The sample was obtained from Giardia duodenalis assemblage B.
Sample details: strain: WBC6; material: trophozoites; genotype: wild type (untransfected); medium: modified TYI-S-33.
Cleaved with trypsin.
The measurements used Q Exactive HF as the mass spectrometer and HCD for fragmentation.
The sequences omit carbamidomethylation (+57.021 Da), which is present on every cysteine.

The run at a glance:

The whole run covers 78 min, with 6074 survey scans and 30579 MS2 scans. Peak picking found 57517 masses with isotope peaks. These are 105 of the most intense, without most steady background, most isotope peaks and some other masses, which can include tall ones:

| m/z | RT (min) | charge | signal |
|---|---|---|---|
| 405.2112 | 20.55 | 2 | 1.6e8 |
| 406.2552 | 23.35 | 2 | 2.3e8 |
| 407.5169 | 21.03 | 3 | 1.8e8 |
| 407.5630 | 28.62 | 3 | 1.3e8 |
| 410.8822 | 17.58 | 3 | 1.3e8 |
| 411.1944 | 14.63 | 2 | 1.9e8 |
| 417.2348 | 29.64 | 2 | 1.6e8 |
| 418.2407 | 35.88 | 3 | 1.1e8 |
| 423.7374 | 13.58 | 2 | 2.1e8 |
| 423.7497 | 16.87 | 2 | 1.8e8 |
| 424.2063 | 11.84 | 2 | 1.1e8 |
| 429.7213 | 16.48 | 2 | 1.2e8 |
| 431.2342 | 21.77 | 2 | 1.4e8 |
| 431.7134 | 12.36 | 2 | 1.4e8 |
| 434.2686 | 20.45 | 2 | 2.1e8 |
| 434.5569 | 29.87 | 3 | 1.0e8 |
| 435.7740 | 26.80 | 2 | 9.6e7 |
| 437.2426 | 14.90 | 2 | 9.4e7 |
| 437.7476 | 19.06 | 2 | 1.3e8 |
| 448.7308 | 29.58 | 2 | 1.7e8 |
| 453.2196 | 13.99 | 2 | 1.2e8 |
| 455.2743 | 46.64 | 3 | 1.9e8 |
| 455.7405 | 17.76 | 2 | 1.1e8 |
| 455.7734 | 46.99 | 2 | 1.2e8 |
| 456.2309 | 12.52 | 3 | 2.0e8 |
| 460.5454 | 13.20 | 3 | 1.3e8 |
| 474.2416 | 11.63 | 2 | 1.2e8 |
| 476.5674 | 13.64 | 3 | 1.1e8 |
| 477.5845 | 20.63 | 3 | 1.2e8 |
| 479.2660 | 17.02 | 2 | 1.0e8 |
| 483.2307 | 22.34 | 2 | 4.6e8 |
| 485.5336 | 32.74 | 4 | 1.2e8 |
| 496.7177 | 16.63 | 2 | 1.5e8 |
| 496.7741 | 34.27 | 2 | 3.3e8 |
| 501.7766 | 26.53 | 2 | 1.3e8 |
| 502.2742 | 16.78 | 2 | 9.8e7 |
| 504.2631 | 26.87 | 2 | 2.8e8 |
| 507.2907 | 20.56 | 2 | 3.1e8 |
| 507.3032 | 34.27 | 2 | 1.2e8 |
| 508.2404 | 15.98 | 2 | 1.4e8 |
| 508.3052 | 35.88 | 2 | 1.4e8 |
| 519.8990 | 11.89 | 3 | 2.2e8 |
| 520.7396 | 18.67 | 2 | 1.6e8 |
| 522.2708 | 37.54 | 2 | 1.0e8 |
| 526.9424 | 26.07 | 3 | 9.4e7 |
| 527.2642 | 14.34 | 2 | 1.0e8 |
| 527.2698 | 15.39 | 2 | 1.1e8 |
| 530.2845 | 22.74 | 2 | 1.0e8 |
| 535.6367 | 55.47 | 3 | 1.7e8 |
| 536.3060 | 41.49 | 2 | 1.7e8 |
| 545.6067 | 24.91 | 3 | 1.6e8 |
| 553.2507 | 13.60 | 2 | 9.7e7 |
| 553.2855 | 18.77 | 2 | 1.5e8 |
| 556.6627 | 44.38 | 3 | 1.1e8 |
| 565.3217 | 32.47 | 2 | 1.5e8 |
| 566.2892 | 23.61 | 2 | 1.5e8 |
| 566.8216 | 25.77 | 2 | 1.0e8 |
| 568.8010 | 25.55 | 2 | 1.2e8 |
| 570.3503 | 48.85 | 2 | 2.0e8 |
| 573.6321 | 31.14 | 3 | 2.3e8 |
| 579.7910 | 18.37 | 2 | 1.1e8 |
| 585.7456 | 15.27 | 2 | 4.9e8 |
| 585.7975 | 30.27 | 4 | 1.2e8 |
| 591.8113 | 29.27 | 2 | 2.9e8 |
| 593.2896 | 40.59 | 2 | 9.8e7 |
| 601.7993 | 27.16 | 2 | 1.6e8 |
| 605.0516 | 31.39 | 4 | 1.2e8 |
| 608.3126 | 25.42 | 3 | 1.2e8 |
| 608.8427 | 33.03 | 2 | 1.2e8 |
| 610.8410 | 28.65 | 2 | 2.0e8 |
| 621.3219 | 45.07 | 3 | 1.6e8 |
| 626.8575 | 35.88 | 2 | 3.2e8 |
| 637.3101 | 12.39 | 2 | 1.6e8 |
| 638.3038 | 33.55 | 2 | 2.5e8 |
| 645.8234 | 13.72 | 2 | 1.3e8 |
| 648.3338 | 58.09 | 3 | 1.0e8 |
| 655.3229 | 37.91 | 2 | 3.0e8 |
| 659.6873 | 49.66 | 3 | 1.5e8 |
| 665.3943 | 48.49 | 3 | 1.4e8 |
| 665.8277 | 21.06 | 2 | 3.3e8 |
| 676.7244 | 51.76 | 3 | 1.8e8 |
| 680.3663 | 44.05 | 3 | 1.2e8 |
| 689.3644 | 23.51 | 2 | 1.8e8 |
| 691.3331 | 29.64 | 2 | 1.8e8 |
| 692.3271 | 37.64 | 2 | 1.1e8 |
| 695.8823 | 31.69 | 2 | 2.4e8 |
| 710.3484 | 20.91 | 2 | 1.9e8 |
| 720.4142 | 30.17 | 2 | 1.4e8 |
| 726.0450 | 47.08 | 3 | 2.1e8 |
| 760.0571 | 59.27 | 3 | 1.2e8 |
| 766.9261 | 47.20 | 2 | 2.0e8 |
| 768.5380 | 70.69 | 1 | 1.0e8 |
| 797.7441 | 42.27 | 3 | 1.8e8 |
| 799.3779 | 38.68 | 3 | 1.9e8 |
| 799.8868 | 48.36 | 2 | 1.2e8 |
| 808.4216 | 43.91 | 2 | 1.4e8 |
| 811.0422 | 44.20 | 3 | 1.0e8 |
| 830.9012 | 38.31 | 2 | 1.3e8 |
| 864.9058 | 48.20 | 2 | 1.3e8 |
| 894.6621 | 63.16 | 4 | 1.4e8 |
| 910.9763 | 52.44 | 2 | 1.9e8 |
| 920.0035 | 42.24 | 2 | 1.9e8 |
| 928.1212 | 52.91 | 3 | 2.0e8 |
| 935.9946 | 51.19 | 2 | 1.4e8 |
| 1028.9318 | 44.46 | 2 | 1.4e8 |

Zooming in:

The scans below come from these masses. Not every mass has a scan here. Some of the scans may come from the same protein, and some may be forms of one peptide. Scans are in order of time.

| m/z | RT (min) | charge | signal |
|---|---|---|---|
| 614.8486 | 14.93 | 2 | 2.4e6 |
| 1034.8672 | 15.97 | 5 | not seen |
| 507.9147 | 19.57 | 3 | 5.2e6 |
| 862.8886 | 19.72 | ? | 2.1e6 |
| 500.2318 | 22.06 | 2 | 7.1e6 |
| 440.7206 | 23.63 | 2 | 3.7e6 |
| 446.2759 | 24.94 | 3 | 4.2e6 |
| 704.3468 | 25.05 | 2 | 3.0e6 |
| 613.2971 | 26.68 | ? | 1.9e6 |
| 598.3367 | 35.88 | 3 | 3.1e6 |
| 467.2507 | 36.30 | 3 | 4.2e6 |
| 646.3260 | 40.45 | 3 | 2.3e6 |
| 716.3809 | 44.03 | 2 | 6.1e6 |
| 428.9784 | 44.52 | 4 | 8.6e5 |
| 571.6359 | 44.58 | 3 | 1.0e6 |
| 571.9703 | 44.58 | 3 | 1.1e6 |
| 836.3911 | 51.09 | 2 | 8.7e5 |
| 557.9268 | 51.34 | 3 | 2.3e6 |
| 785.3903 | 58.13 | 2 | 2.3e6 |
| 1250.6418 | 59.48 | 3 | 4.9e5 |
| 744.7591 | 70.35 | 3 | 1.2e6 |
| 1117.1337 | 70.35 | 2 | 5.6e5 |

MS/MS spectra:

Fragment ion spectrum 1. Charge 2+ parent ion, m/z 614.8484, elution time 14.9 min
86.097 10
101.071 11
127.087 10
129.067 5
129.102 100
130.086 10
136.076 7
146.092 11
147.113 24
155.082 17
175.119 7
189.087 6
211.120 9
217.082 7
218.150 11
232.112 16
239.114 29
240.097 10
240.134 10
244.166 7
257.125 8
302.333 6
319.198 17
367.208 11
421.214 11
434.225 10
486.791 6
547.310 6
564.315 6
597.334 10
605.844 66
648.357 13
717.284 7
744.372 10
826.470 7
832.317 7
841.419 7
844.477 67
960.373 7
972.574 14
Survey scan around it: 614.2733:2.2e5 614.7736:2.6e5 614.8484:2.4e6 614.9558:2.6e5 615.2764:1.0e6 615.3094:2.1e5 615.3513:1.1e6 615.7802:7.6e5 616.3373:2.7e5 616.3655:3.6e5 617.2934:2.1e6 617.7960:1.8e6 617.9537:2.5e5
Proposed peptide: QQKPVTIDTAK, 0.99
Source protein: Vesicle-fusing ATPase (QR46_3693, A0A132NRH6)
Fragment ions:
mz,ion
86.10,L/I immonium
101.07,a1
129.10,y1-H2O
130.09,y1-NH3
147.11,y1
189.09,int DT-CO
217.08,int DT
218.15,y2
239.11,b2-H2O
240.10,b2-NH3
257.13,b2
319.20,y3
367.21,b3-H2O
434.23,y4
486.79,y9^2
547.31,y5
564.32,b5-NH3
605.84,p-H2O^2
648.36,y6
826.47,y8-H2O
844.48,y8
972.57,y9

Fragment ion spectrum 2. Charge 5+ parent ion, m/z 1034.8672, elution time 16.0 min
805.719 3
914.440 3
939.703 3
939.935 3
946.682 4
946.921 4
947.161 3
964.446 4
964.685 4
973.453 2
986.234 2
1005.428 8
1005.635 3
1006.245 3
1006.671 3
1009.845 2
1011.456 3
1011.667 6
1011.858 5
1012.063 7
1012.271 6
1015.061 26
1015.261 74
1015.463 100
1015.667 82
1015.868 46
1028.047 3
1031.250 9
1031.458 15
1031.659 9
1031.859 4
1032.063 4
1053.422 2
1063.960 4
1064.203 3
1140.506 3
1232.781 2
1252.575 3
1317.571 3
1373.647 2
Proposed peptide: no reliable match

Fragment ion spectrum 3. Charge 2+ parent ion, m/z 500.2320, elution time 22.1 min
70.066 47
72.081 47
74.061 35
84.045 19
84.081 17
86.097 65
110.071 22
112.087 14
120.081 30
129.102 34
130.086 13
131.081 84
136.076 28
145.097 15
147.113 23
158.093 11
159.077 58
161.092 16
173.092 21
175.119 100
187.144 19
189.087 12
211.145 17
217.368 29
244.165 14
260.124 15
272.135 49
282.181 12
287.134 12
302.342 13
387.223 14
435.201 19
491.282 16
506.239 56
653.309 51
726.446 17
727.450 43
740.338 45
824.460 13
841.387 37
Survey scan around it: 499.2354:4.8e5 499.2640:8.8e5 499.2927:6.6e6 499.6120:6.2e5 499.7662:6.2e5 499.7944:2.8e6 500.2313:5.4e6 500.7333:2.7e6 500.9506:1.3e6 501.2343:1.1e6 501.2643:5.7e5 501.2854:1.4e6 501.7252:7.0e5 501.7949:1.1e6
Proposed peptide: SATSFAMER, 0.99
Source protein: Vesicle-fusing ATPase (QR46_3693, A0A132NRH6)
Fragment ions:
mz,ion
74.06,T immonium
84.05,E-H2O immonium
112.09,R-NH3 immonium
120.08,F immonium
131.08,a2
145.10,int AT-CO
158.09,y1-NH3
159.08,b2
161.09,int TS-CO
173.09,int AT
175.12,y1
189.09,int TS
260.12,b3
287.13,y2-NH3
435.20,y3
506.24,y4
653.31,y5
740.34,y6
841.39,y7

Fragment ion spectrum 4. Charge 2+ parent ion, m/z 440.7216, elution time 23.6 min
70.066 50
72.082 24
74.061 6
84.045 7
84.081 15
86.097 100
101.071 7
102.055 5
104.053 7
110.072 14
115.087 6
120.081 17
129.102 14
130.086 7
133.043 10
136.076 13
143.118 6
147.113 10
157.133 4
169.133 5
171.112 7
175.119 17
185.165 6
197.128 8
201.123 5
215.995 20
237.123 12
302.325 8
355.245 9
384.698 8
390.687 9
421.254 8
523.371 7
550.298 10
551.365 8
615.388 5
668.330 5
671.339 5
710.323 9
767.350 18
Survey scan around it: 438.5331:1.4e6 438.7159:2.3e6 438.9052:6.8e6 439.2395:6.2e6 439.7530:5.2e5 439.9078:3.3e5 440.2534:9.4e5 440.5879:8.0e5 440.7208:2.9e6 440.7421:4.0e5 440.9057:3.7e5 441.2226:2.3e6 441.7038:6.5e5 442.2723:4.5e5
Proposed peptide: LGCEFVR, 0.99
Source protein: Vesicle-fusing ATPase (QR46_3693, A0A132NRH6)
Fragment ions:
mz,ion
72.08,V immonium
84.05,E-H2O immonium
86.10,L/I immonium
102.06,E immonium
120.08,F immonium
133.04,C(cam) immonium
143.12,a2
171.11,b2
175.12,y1
421.25,y3
550.30,y4
710.32,y5
767.35,y6

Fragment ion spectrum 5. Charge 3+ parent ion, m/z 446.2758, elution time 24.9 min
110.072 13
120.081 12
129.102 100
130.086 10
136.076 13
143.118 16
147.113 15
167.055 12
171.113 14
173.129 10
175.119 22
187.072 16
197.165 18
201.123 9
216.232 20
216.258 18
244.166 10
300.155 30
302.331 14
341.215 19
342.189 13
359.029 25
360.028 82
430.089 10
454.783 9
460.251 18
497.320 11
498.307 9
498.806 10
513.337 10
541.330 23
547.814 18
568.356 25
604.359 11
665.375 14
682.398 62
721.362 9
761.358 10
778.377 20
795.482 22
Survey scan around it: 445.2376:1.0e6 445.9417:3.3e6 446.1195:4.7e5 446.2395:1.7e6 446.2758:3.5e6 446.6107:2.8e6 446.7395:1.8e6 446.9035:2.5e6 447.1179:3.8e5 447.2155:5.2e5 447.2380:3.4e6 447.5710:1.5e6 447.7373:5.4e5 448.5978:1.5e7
Proposed peptide: KIGELLNARPPK with an M+1 precursor, 0.99
Source protein: Vesicle-fusing ATPase (QR46_3693, A0A132NRH6)
Fragment ions:
mz,ion
129.10,y1-H2O
130.09,y1-NH3
147.11,y1
171.11,y3^2
244.17,y2
300.16,int IGE
341.22,y3
342.19,int NAR
454.78,y8^2
497.32,y4
498.31,b9^2
498.81,b9^2 M+1
513.34,a5
541.33,b5
547.81,y10^2
568.36,y5
604.36,y11^2
665.38,y6-NH3
682.40,y6
795.48,y7

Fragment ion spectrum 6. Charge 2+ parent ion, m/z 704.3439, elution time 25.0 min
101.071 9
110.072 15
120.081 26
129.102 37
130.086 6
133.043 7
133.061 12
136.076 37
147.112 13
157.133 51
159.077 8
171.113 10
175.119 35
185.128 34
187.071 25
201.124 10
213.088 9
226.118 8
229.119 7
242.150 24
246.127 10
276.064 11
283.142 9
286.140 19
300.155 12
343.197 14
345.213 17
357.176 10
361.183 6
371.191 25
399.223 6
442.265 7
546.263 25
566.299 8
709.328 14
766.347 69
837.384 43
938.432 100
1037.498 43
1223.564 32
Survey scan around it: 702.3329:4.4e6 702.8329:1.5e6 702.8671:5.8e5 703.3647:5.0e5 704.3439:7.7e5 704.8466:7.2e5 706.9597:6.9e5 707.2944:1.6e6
Proposed peptide: ALGEVTAGYGQADR, 0.99
Source protein: Vesicle-fusing ATPase (QR46_3693, A0A132NRH6)
Fragment ions:
mz,ion
101.07,Q immonium
136.08,Y immonium
157.13,a2
159.08,int GE-CO
171.11,int LG
175.12,y1
185.13,b2
187.07,int GE
201.12,int VT
229.12,int EV
242.15,b3
286.14,int GEV
300.16,int LGE
343.20,a4
361.18,y3
371.19,b4
399.22,int LGEV
546.26,y5
709.33,y6
766.35,y7
837.38,y8
938.43,y9
1037.50,y10
1223.56,y12

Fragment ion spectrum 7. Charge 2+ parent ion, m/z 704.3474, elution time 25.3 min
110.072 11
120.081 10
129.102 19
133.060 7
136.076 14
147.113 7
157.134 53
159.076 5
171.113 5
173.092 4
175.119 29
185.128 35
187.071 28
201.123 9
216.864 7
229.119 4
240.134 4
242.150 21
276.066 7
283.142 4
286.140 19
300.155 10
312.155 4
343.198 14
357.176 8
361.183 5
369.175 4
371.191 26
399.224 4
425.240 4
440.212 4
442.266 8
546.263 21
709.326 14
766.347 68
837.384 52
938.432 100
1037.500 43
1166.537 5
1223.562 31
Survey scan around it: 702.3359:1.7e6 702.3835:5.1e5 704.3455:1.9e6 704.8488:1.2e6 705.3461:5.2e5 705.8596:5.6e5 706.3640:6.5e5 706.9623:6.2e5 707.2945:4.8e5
The same precursor as scan 6 and at about the same time. Shared peaks include scan 6's y3, y5, y6, y7, y8, y9, y10 and y12.
Proposed peptide: ALGEVTAGYGQADR, 0.99
Source protein: Vesicle-fusing ATPase (QR46_3693, A0A132NRH6)
Fragment ions:
mz,ion
136.08,Y immonium
157.13,a2
159.08,int GE-CO
171.11,int LG
173.09,int TA
175.12,y1
185.13,b2
187.07,int GE
201.12,int VT
229.12,int EV
242.15,b3
286.14,int GEV
300.16,int LGE
343.20,a4
361.18,y3
371.19,b4
399.22,int LGEV
546.26,y5
709.33,y6
766.35,y7
837.38,y8
938.43,y9
1037.50,y10
1166.54,y11
1223.56,y12

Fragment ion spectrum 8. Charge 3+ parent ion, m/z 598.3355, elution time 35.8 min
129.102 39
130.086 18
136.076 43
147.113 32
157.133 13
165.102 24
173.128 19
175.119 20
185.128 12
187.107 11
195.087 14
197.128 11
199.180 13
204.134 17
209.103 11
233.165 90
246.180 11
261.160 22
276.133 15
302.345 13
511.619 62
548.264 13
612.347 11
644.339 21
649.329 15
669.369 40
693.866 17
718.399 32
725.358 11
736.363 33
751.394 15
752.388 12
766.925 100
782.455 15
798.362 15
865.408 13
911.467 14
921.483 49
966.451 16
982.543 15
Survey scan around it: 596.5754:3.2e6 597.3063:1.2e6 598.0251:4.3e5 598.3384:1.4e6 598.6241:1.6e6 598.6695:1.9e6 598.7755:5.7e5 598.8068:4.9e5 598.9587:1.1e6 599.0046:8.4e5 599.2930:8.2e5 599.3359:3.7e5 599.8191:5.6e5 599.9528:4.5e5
Proposed peptide: IFPPDKLAELGQTHVK, 0.99
Source protein: Vesicle-fusing ATPase (QR46_3693, A0A132NRH6)
Fragment ions:
mz,ion
129.10,y1-H2O
130.09,y1-NH3
147.11,y1
233.17,a2
246.18,y2
261.16,b2
511.62,y14^3
612.35,y5
669.37,y6
718.40,y13^2
766.93,y14^2
782.46,y7

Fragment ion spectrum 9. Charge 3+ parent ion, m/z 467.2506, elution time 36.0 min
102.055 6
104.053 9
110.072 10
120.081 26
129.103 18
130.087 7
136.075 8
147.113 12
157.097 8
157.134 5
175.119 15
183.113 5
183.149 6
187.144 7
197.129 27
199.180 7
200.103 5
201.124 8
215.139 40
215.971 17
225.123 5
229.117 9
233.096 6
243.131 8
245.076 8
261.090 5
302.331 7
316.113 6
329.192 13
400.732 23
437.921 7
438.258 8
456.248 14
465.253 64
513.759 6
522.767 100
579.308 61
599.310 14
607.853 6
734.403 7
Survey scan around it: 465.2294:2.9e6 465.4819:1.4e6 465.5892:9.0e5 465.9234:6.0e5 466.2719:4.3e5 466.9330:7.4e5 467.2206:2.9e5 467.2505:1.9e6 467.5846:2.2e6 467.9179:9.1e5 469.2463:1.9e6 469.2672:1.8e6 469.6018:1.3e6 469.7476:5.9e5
Proposed peptide: ELLDEALMRPGR, 0.99
Source protein: Vesicle-fusing ATPase (QR46_3693, A0A132NRH6)
Fragment ions:
mz,ion
102.06,a1
104.05,M immonium
175.12,y1
201.12,int LD-CO
215.14,a2
225.12,b2-H2O
229.12,int LD
243.13,b2
245.08,int DE
316.11,int DEA
329.19,y3
400.73,y7^2
456.25,y8-H2O^2
465.25,y8^2
513.76,y9-H2O^2
522.77,y9^2
579.31,y10^2
599.31,y5-NH3

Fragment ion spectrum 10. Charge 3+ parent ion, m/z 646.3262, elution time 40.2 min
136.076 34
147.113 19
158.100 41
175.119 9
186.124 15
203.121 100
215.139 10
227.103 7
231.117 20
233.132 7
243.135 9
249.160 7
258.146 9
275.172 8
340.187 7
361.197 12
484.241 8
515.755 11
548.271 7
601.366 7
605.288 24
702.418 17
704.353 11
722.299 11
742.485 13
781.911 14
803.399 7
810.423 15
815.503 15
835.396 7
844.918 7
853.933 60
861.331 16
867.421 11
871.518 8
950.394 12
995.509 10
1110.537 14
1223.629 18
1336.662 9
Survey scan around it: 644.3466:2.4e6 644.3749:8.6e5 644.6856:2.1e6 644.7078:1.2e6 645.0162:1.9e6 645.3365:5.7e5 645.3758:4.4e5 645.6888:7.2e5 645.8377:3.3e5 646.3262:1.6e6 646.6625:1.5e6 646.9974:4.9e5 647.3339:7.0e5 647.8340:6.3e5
Proposed peptide: MVSGPELLDKYVGGSEQK, 0.99
Source protein: Vesicle-fusing ATPase (QR46_3693, A0A132NRH6)
Fragment ions:
mz,ion
136.08,Y immonium
147.11,y1
203.12,a2
215.14,int EL-CO
227.10,int PE
231.12,b2
243.14,int EL
258.15,y2-NH3
275.17,y2
340.19,int PEL
548.27,y5
605.29,y6
704.35,y7
781.91,y14^2
810.42,y15^2
844.92,y16-H2O^2
853.93,y16^2
867.42,y8
995.51,y9
1110.54,y10
1223.63,y11

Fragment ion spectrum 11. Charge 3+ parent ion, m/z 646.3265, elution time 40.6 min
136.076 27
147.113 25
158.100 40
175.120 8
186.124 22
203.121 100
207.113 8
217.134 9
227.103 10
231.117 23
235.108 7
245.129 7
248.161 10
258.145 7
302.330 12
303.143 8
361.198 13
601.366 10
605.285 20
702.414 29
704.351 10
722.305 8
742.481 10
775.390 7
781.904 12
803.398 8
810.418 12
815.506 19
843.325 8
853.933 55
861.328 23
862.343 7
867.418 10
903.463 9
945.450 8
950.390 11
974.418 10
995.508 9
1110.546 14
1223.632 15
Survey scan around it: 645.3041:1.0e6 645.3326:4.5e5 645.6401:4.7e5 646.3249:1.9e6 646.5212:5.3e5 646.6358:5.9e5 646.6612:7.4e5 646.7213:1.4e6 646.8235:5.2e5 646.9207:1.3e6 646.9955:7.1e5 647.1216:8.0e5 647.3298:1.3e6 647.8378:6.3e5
The same precursor as scan 10 and at about the same time. Shared peaks include scan 10's y7, y8, y9, y10, y11, y14^2, y15^2 and y16^2.
Proposed peptide: MVSGPELLDKYVGGSEQK, 0.99
Source protein: Vesicle-fusing ATPase (QR46_3693, A0A132NRH6)
Fragment ions:
mz,ion
136.08,Y immonium
147.11,y1
203.12,a2
227.10,int PE
231.12,b2
258.15,y2-NH3
303.14,y6^2
605.29,y6
704.35,y7
781.90,y14^2
810.42,y15^2
853.93,y16^2
867.42,y8
903.46,y17^2
995.51,y9
1110.55,y10
1223.63,y11

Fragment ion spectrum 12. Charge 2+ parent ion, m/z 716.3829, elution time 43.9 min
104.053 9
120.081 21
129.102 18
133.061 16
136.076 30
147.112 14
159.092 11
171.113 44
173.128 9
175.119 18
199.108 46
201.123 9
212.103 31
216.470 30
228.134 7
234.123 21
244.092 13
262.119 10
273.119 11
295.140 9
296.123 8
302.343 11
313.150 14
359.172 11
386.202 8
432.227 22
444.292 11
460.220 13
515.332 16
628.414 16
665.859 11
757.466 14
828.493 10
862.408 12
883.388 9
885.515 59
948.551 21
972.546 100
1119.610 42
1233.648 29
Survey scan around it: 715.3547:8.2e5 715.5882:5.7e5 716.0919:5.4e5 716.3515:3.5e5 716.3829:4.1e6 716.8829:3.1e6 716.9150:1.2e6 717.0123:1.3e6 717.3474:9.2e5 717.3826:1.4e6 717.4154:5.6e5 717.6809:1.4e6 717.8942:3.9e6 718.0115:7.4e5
Proposed peptide: TPNFSGAELAGLVR, 0.99
Source protein: Vesicle-fusing ATPase (QR46_3693, A0A132NRH6)
Fragment ions:
mz,ion
120.08,F immonium
171.11,a2
175.12,y1
199.11,b2
212.10,int PN
234.12,int NF-CO
262.12,int NF
295.14,b3-H2O
296.12,b3-NH3
313.15,b3
359.17,int PNF
432.23,a4
444.29,y4
460.22,b4
515.33,y5
628.41,y6
665.86,y13^2
828.49,y8
885.52,y9
972.55,y10
1119.61,y11
1233.65,y12

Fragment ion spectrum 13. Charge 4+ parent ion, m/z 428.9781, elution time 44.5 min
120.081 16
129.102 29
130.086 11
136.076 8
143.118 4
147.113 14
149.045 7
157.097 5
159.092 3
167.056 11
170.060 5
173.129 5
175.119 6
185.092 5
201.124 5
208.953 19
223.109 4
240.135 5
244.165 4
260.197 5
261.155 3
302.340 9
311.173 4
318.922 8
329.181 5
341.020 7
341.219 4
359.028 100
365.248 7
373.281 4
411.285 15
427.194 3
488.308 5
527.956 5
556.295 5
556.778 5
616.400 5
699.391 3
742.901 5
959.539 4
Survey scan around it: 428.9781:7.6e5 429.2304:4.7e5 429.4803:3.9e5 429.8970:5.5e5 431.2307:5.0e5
Proposed peptide: MPSYFKDDLKDLLK, 0.99
Fragment ions:
mz,ion
120.08,F immonium
129.10,y1-H2O
130.09,y1-NH3
136.08,Y immonium
147.11,y1
260.20,y2
365.25,y6^2
373.28,y3
488.31,y4
527.96,y13^3
616.40,y5
699.39,y11^2
742.90,y12^2
959.54,y8

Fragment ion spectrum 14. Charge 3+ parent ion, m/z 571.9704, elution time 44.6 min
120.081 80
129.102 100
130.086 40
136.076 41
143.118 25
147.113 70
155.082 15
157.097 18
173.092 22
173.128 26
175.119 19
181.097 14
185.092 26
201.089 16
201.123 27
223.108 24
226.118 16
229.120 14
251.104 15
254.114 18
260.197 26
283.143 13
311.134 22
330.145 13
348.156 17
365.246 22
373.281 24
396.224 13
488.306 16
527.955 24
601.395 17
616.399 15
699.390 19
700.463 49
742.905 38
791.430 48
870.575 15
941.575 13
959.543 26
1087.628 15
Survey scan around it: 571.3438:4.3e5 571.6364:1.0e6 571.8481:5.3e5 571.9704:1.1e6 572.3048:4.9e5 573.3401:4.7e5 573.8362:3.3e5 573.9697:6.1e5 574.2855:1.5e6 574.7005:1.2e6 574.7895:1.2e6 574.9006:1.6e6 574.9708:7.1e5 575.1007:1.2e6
Proposed peptide: MPSYFKDDLKDLLK with an M+1 precursor, 0.99
Fragment ions:
mz,ion
120.08,F immonium
129.10,y1-H2O
130.09,y1-NH3
136.08,Y immonium
147.11,y1
157.10,int PS-CO
185.09,int PS
201.12,int DL-CO
223.11,int SY-CO
229.12,int DL
251.10,int SY
260.20,y2
330.15,int PSY-H2O
348.16,int PSY
365.25,y6^2
373.28,y3
488.31,y4
527.96,y13^3
616.40,y5
699.39,y11^2
742.91,y12^2
791.43,y13^2
959.54,y8
1087.63,y9

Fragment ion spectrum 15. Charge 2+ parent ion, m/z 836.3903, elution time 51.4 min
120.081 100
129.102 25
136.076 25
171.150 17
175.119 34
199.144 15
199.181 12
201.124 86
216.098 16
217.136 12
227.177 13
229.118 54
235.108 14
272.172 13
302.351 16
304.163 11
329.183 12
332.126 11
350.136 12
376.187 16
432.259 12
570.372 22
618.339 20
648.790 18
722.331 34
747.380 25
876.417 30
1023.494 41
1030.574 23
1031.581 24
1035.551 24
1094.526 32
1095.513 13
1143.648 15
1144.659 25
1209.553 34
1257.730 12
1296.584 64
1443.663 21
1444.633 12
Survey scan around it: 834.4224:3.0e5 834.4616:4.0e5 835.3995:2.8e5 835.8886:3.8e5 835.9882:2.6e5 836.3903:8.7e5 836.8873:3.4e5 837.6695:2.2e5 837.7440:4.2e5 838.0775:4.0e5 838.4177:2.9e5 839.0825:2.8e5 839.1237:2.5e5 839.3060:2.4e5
Proposed peptide: DLFSDAFEEWKER, 0.99
Source protein: Vesicle-fusing ATPase (QR46_3693, A0A132NRH6)
Fragment ions:
mz,ion
120.08,F immonium
175.12,y1
201.12,a2
229.12,b2
235.11,int FS
304.16,y2
332.13,int FSD-H2O
350.14,int FSD
376.19,b3
432.26,y3
618.34,y4
648.79,y10^2
722.33,y11^2
747.38,y5
876.42,y6
1023.49,y7
1094.53,y8
1209.55,y9
1296.58,y10
1443.66,y11

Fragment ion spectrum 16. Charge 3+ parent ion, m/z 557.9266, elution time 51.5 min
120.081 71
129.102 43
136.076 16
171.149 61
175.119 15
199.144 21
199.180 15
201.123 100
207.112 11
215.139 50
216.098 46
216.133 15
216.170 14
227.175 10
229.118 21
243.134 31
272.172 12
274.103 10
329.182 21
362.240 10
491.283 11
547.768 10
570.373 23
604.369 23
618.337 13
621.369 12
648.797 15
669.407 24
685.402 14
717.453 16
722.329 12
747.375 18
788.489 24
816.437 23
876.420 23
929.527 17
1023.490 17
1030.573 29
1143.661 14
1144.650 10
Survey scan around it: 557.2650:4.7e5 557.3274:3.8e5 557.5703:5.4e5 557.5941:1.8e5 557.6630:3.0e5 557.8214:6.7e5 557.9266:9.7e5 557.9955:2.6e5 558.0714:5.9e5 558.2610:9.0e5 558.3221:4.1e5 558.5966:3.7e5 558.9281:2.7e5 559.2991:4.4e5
The same neutral mass as scan 15, in a different charge state and at about the same time. Shared peaks include scan 15's b2, y1, y4, y5, y6, y7, y10^2 and y11^2.
Proposed peptide: DLFSDAFEEWKER, 0.99
Source protein: Vesicle-fusing ATPase (QR46_3693, A0A132NRH6)
Fragment ions:
mz,ion
120.08,F immonium
175.12,y1
201.12,a2
229.12,b2
274.10,int SDA
547.77,y8^2
618.34,y4
648.80,y10^2
722.33,y11^2
747.38,y5
876.42,y6
1023.49,y7
Probable second peptide in the scan: LETGKYPTPPELLAIIESKK, charge 4, m/z 557.57; its peaks: b2 243.13, y3 362.24, y4 491.28, y5 604.37, y6 717.45, y7 788.49

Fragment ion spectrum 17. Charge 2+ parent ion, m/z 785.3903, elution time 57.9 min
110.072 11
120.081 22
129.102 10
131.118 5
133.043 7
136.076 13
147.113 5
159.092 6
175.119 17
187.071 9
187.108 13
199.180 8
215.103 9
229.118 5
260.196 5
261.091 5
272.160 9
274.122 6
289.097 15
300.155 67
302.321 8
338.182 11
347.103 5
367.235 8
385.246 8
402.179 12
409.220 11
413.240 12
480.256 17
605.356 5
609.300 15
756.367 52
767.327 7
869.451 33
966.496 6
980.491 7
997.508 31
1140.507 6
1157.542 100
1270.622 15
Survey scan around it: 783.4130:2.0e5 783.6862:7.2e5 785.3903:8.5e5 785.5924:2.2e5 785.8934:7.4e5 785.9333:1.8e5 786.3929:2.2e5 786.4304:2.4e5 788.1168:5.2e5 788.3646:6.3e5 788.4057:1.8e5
Proposed peptide: ADLICQIFEAAYR, 0.99
Source protein: Vesicle-fusing ATPase (QR46_3693, A0A132NRH6)
Fragment ions:
mz,ion
120.08,F immonium
133.04,C(cam) immonium
136.08,Y immonium
175.12,y1
187.07,b2
229.12,int DL
272.16,a3
274.12,int IC
289.10,int CQ
300.16,b3
338.18,y2
385.25,a4
402.18,int ICQ
409.22,y3
413.24,b4
480.26,y4
609.30,y5
756.37,y6
869.45,y7
980.49,y8-NH3
997.51,y8
1140.51,y9-NH3
1157.54,y9
1270.62,y10

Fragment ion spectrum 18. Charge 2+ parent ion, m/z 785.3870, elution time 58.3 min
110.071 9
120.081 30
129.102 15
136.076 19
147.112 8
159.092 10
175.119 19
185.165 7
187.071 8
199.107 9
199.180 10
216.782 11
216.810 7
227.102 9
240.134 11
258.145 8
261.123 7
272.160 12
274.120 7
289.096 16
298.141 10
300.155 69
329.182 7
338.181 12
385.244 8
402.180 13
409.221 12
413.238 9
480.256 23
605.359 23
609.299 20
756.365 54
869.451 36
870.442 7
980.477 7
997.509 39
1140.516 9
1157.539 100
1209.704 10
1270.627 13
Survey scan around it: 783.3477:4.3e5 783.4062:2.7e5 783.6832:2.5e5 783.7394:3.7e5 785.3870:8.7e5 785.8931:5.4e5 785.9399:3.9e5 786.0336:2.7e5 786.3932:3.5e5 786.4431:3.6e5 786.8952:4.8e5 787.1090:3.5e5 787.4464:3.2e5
The same precursor as scan 17 and at about the same time. Recurring here: scan 17's y3, y4, y5, y6, y7, y8, y9 and y10.
Proposed peptide: ADLICQIFEAAYR, 0.99
Source protein: Vesicle-fusing ATPase (QR46_3693, A0A132NRH6)
Fragment ions:
mz,ion
120.08,F immonium
136.08,Y immonium
175.12,y1
187.07,b2
272.16,a3
274.12,int IC
289.10,int CQ
300.16,b3
338.18,y2
385.24,a4
402.18,int ICQ
409.22,y3
413.24,b4
480.26,y4
609.30,y5
756.37,y6
869.45,y7
980.48,y8-NH3
997.51,y8
1140.52,y9-NH3
1157.54,y9
1270.63,y10

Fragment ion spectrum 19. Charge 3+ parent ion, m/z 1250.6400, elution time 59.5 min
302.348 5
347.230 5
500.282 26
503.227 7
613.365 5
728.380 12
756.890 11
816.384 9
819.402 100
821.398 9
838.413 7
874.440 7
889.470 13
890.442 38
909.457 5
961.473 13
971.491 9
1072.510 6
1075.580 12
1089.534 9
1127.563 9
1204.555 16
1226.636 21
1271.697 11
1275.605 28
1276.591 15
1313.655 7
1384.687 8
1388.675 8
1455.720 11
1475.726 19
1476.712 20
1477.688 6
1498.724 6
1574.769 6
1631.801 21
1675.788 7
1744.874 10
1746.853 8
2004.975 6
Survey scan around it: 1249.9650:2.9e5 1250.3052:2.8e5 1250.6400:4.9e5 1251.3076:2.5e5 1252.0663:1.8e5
Proposed peptide: IAASDSRDPTLVSAAGYAASVIGVSIADQAAPNCTTVK with an M+2 precursor, 0.99
Fragment ions:
mz,ion
347.23,y3
728.38,b15^2
756.89,b16^2
816.38,b8
819.40,y7
838.41,b17^2
890.44,y8
909.46,b19^2
961.47,y9
1072.51,y10-NH3
1089.53,y10
1127.56,b11
1204.56,y11
1226.64,b12
1275.61,y12
1313.66,b13
1384.69,b14
1388.68,y13
1455.72,b15
1475.73,y14
1574.77,y15
1631.80,y16
1744.87,y17
1746.85,b18

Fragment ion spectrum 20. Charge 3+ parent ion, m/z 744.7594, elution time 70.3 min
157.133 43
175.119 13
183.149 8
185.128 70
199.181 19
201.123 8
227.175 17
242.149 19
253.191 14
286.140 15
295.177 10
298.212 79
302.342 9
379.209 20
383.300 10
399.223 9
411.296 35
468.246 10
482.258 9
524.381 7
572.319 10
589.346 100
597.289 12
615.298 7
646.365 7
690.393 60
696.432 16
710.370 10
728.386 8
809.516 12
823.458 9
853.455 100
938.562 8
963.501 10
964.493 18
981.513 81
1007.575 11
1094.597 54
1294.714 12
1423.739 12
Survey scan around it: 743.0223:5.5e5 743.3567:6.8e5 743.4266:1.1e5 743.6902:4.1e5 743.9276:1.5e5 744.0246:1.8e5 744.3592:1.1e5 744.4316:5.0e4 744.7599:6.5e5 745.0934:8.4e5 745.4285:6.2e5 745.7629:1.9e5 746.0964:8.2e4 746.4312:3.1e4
Proposed peptide: ALIILDGIESIIQYTPIGFR, 0.99
Source protein: Vesicle-fusing ATPase (QR46_3693, A0A132NRH6)
Fragment ions:
mz,ion
157.13,a2
175.12,y1
185.13,b2
199.18,int LI-CO
201.12,int SI
227.18,int LI
242.15,int IQ
286.14,int LDG
295.18,y5^2
298.21,b3
379.21,y3
383.30,a4
399.22,int ILDG
411.30,b4
482.26,y8-H2O^2
524.38,b5
572.32,y5-NH3
589.35,y5
690.39,y6
696.43,b7
809.52,b8
853.46,y7
938.56,b9
963.50,y8-H2O
964.49,y8-NH3
981.51,y8
1007.58,b10-H2O
1094.60,y9
1294.71,y11

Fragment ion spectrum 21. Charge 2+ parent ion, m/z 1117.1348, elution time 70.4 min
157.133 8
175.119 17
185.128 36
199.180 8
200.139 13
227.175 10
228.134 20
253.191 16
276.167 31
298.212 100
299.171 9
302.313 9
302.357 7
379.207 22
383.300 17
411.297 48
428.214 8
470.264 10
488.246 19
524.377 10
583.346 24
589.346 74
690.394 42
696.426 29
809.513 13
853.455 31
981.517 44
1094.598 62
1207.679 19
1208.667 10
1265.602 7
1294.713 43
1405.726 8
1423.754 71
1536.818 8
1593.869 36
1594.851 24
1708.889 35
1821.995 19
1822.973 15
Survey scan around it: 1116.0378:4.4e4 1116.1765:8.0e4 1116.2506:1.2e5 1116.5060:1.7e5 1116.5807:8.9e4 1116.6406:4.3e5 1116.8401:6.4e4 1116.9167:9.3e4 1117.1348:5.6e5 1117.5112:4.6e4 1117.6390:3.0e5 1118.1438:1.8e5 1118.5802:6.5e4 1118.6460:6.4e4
Proposed peptide: ALIILDGIESIIQYTPIGFR with an M+1 precursor, 0.99
Source protein: Vesicle-fusing ATPase (QR46_3693, A0A132NRH6)
Fragment ions:
mz,ion
157.13,a2
175.12,y1
185.13,b2
199.18,int LI-CO
227.18,int LI
298.21,b3
379.21,y3
383.30,a4
411.30,b4
524.38,b5
589.35,y5
690.39,y6
696.43,b7
809.51,b8
853.46,y7
981.52,y8
1094.60,y9
1207.68,y10
1294.71,y11
1423.75,y12
1593.87,y14
1708.89,y15

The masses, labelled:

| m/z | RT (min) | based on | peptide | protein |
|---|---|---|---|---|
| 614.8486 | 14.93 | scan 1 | QQKPVTIDTAK | Vesicle-fusing ATPase (A0A132NRH6) |
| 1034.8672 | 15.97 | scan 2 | not assigned | - |
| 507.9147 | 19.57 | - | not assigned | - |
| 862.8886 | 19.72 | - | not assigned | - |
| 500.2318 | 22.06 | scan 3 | SATSFAMER | Vesicle-fusing ATPase (A0A132NRH6) |
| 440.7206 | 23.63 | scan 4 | LGCEFVR | Vesicle-fusing ATPase (A0A132NRH6) |
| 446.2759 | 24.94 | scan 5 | KIGELLNARPPK with an M+1 precursor | Vesicle-fusing ATPase (A0A132NRH6) |
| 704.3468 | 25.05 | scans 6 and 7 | ALGEVTAGYGQADR | Vesicle-fusing ATPase (A0A132NRH6) |
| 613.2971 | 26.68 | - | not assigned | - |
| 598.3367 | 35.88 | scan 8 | IFPPDKLAELGQTHVK | Vesicle-fusing ATPase (A0A132NRH6) |
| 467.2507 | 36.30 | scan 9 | ELLDEALMRPGR | Vesicle-fusing ATPase (A0A132NRH6) |
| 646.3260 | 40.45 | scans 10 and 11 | MVSGPELLDKYVGGSEQK | Vesicle-fusing ATPase (A0A132NRH6) |
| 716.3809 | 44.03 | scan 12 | TPNFSGAELAGLVR | Vesicle-fusing ATPase (A0A132NRH6) |
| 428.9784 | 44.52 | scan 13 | MPSYFKDDLKDLLK | - |
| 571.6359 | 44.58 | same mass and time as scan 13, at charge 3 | MPSYFKDDLKDLLK | - |
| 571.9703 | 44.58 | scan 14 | MPSYFKDDLKDLLK with an M+1 precursor | - |
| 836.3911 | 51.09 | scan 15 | DLFSDAFEEWKER | Vesicle-fusing ATPase (A0A132NRH6) |
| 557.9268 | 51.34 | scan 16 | DLFSDAFEEWKER | Vesicle-fusing ATPase (A0A132NRH6) |
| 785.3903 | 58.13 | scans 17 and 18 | ADLICQIFEAAYR | Vesicle-fusing ATPase (A0A132NRH6) |
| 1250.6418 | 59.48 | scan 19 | IAASDSRDPTLVSAAGYAASVIGVSIADQAAPNCTTVK with an M+2 precursor | - |
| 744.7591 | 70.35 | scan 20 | ALIILDGIESIIQYTPIGFR | Vesicle-fusing ATPase (A0A132NRH6) |
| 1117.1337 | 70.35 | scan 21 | ALIILDGIESIIQYTPIGFR with an M+1 precursor | Vesicle-fusing ATPase (A0A132NRH6) |

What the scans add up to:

- Scans 1, 3, 4, 5, 6, 7, 8, 9, 10, 11, 12, 15, 16, 17, 18, 20 and 21: 12 peptides of Vesicle-fusing ATPase (QR46_3693, A0A132NRH6). These scans cover residues 123-133, 261-276, 294-323, 326-338, 399-410, 455-477, 508-521, 584-590, 608-620 and 624-643 of its 766 residues.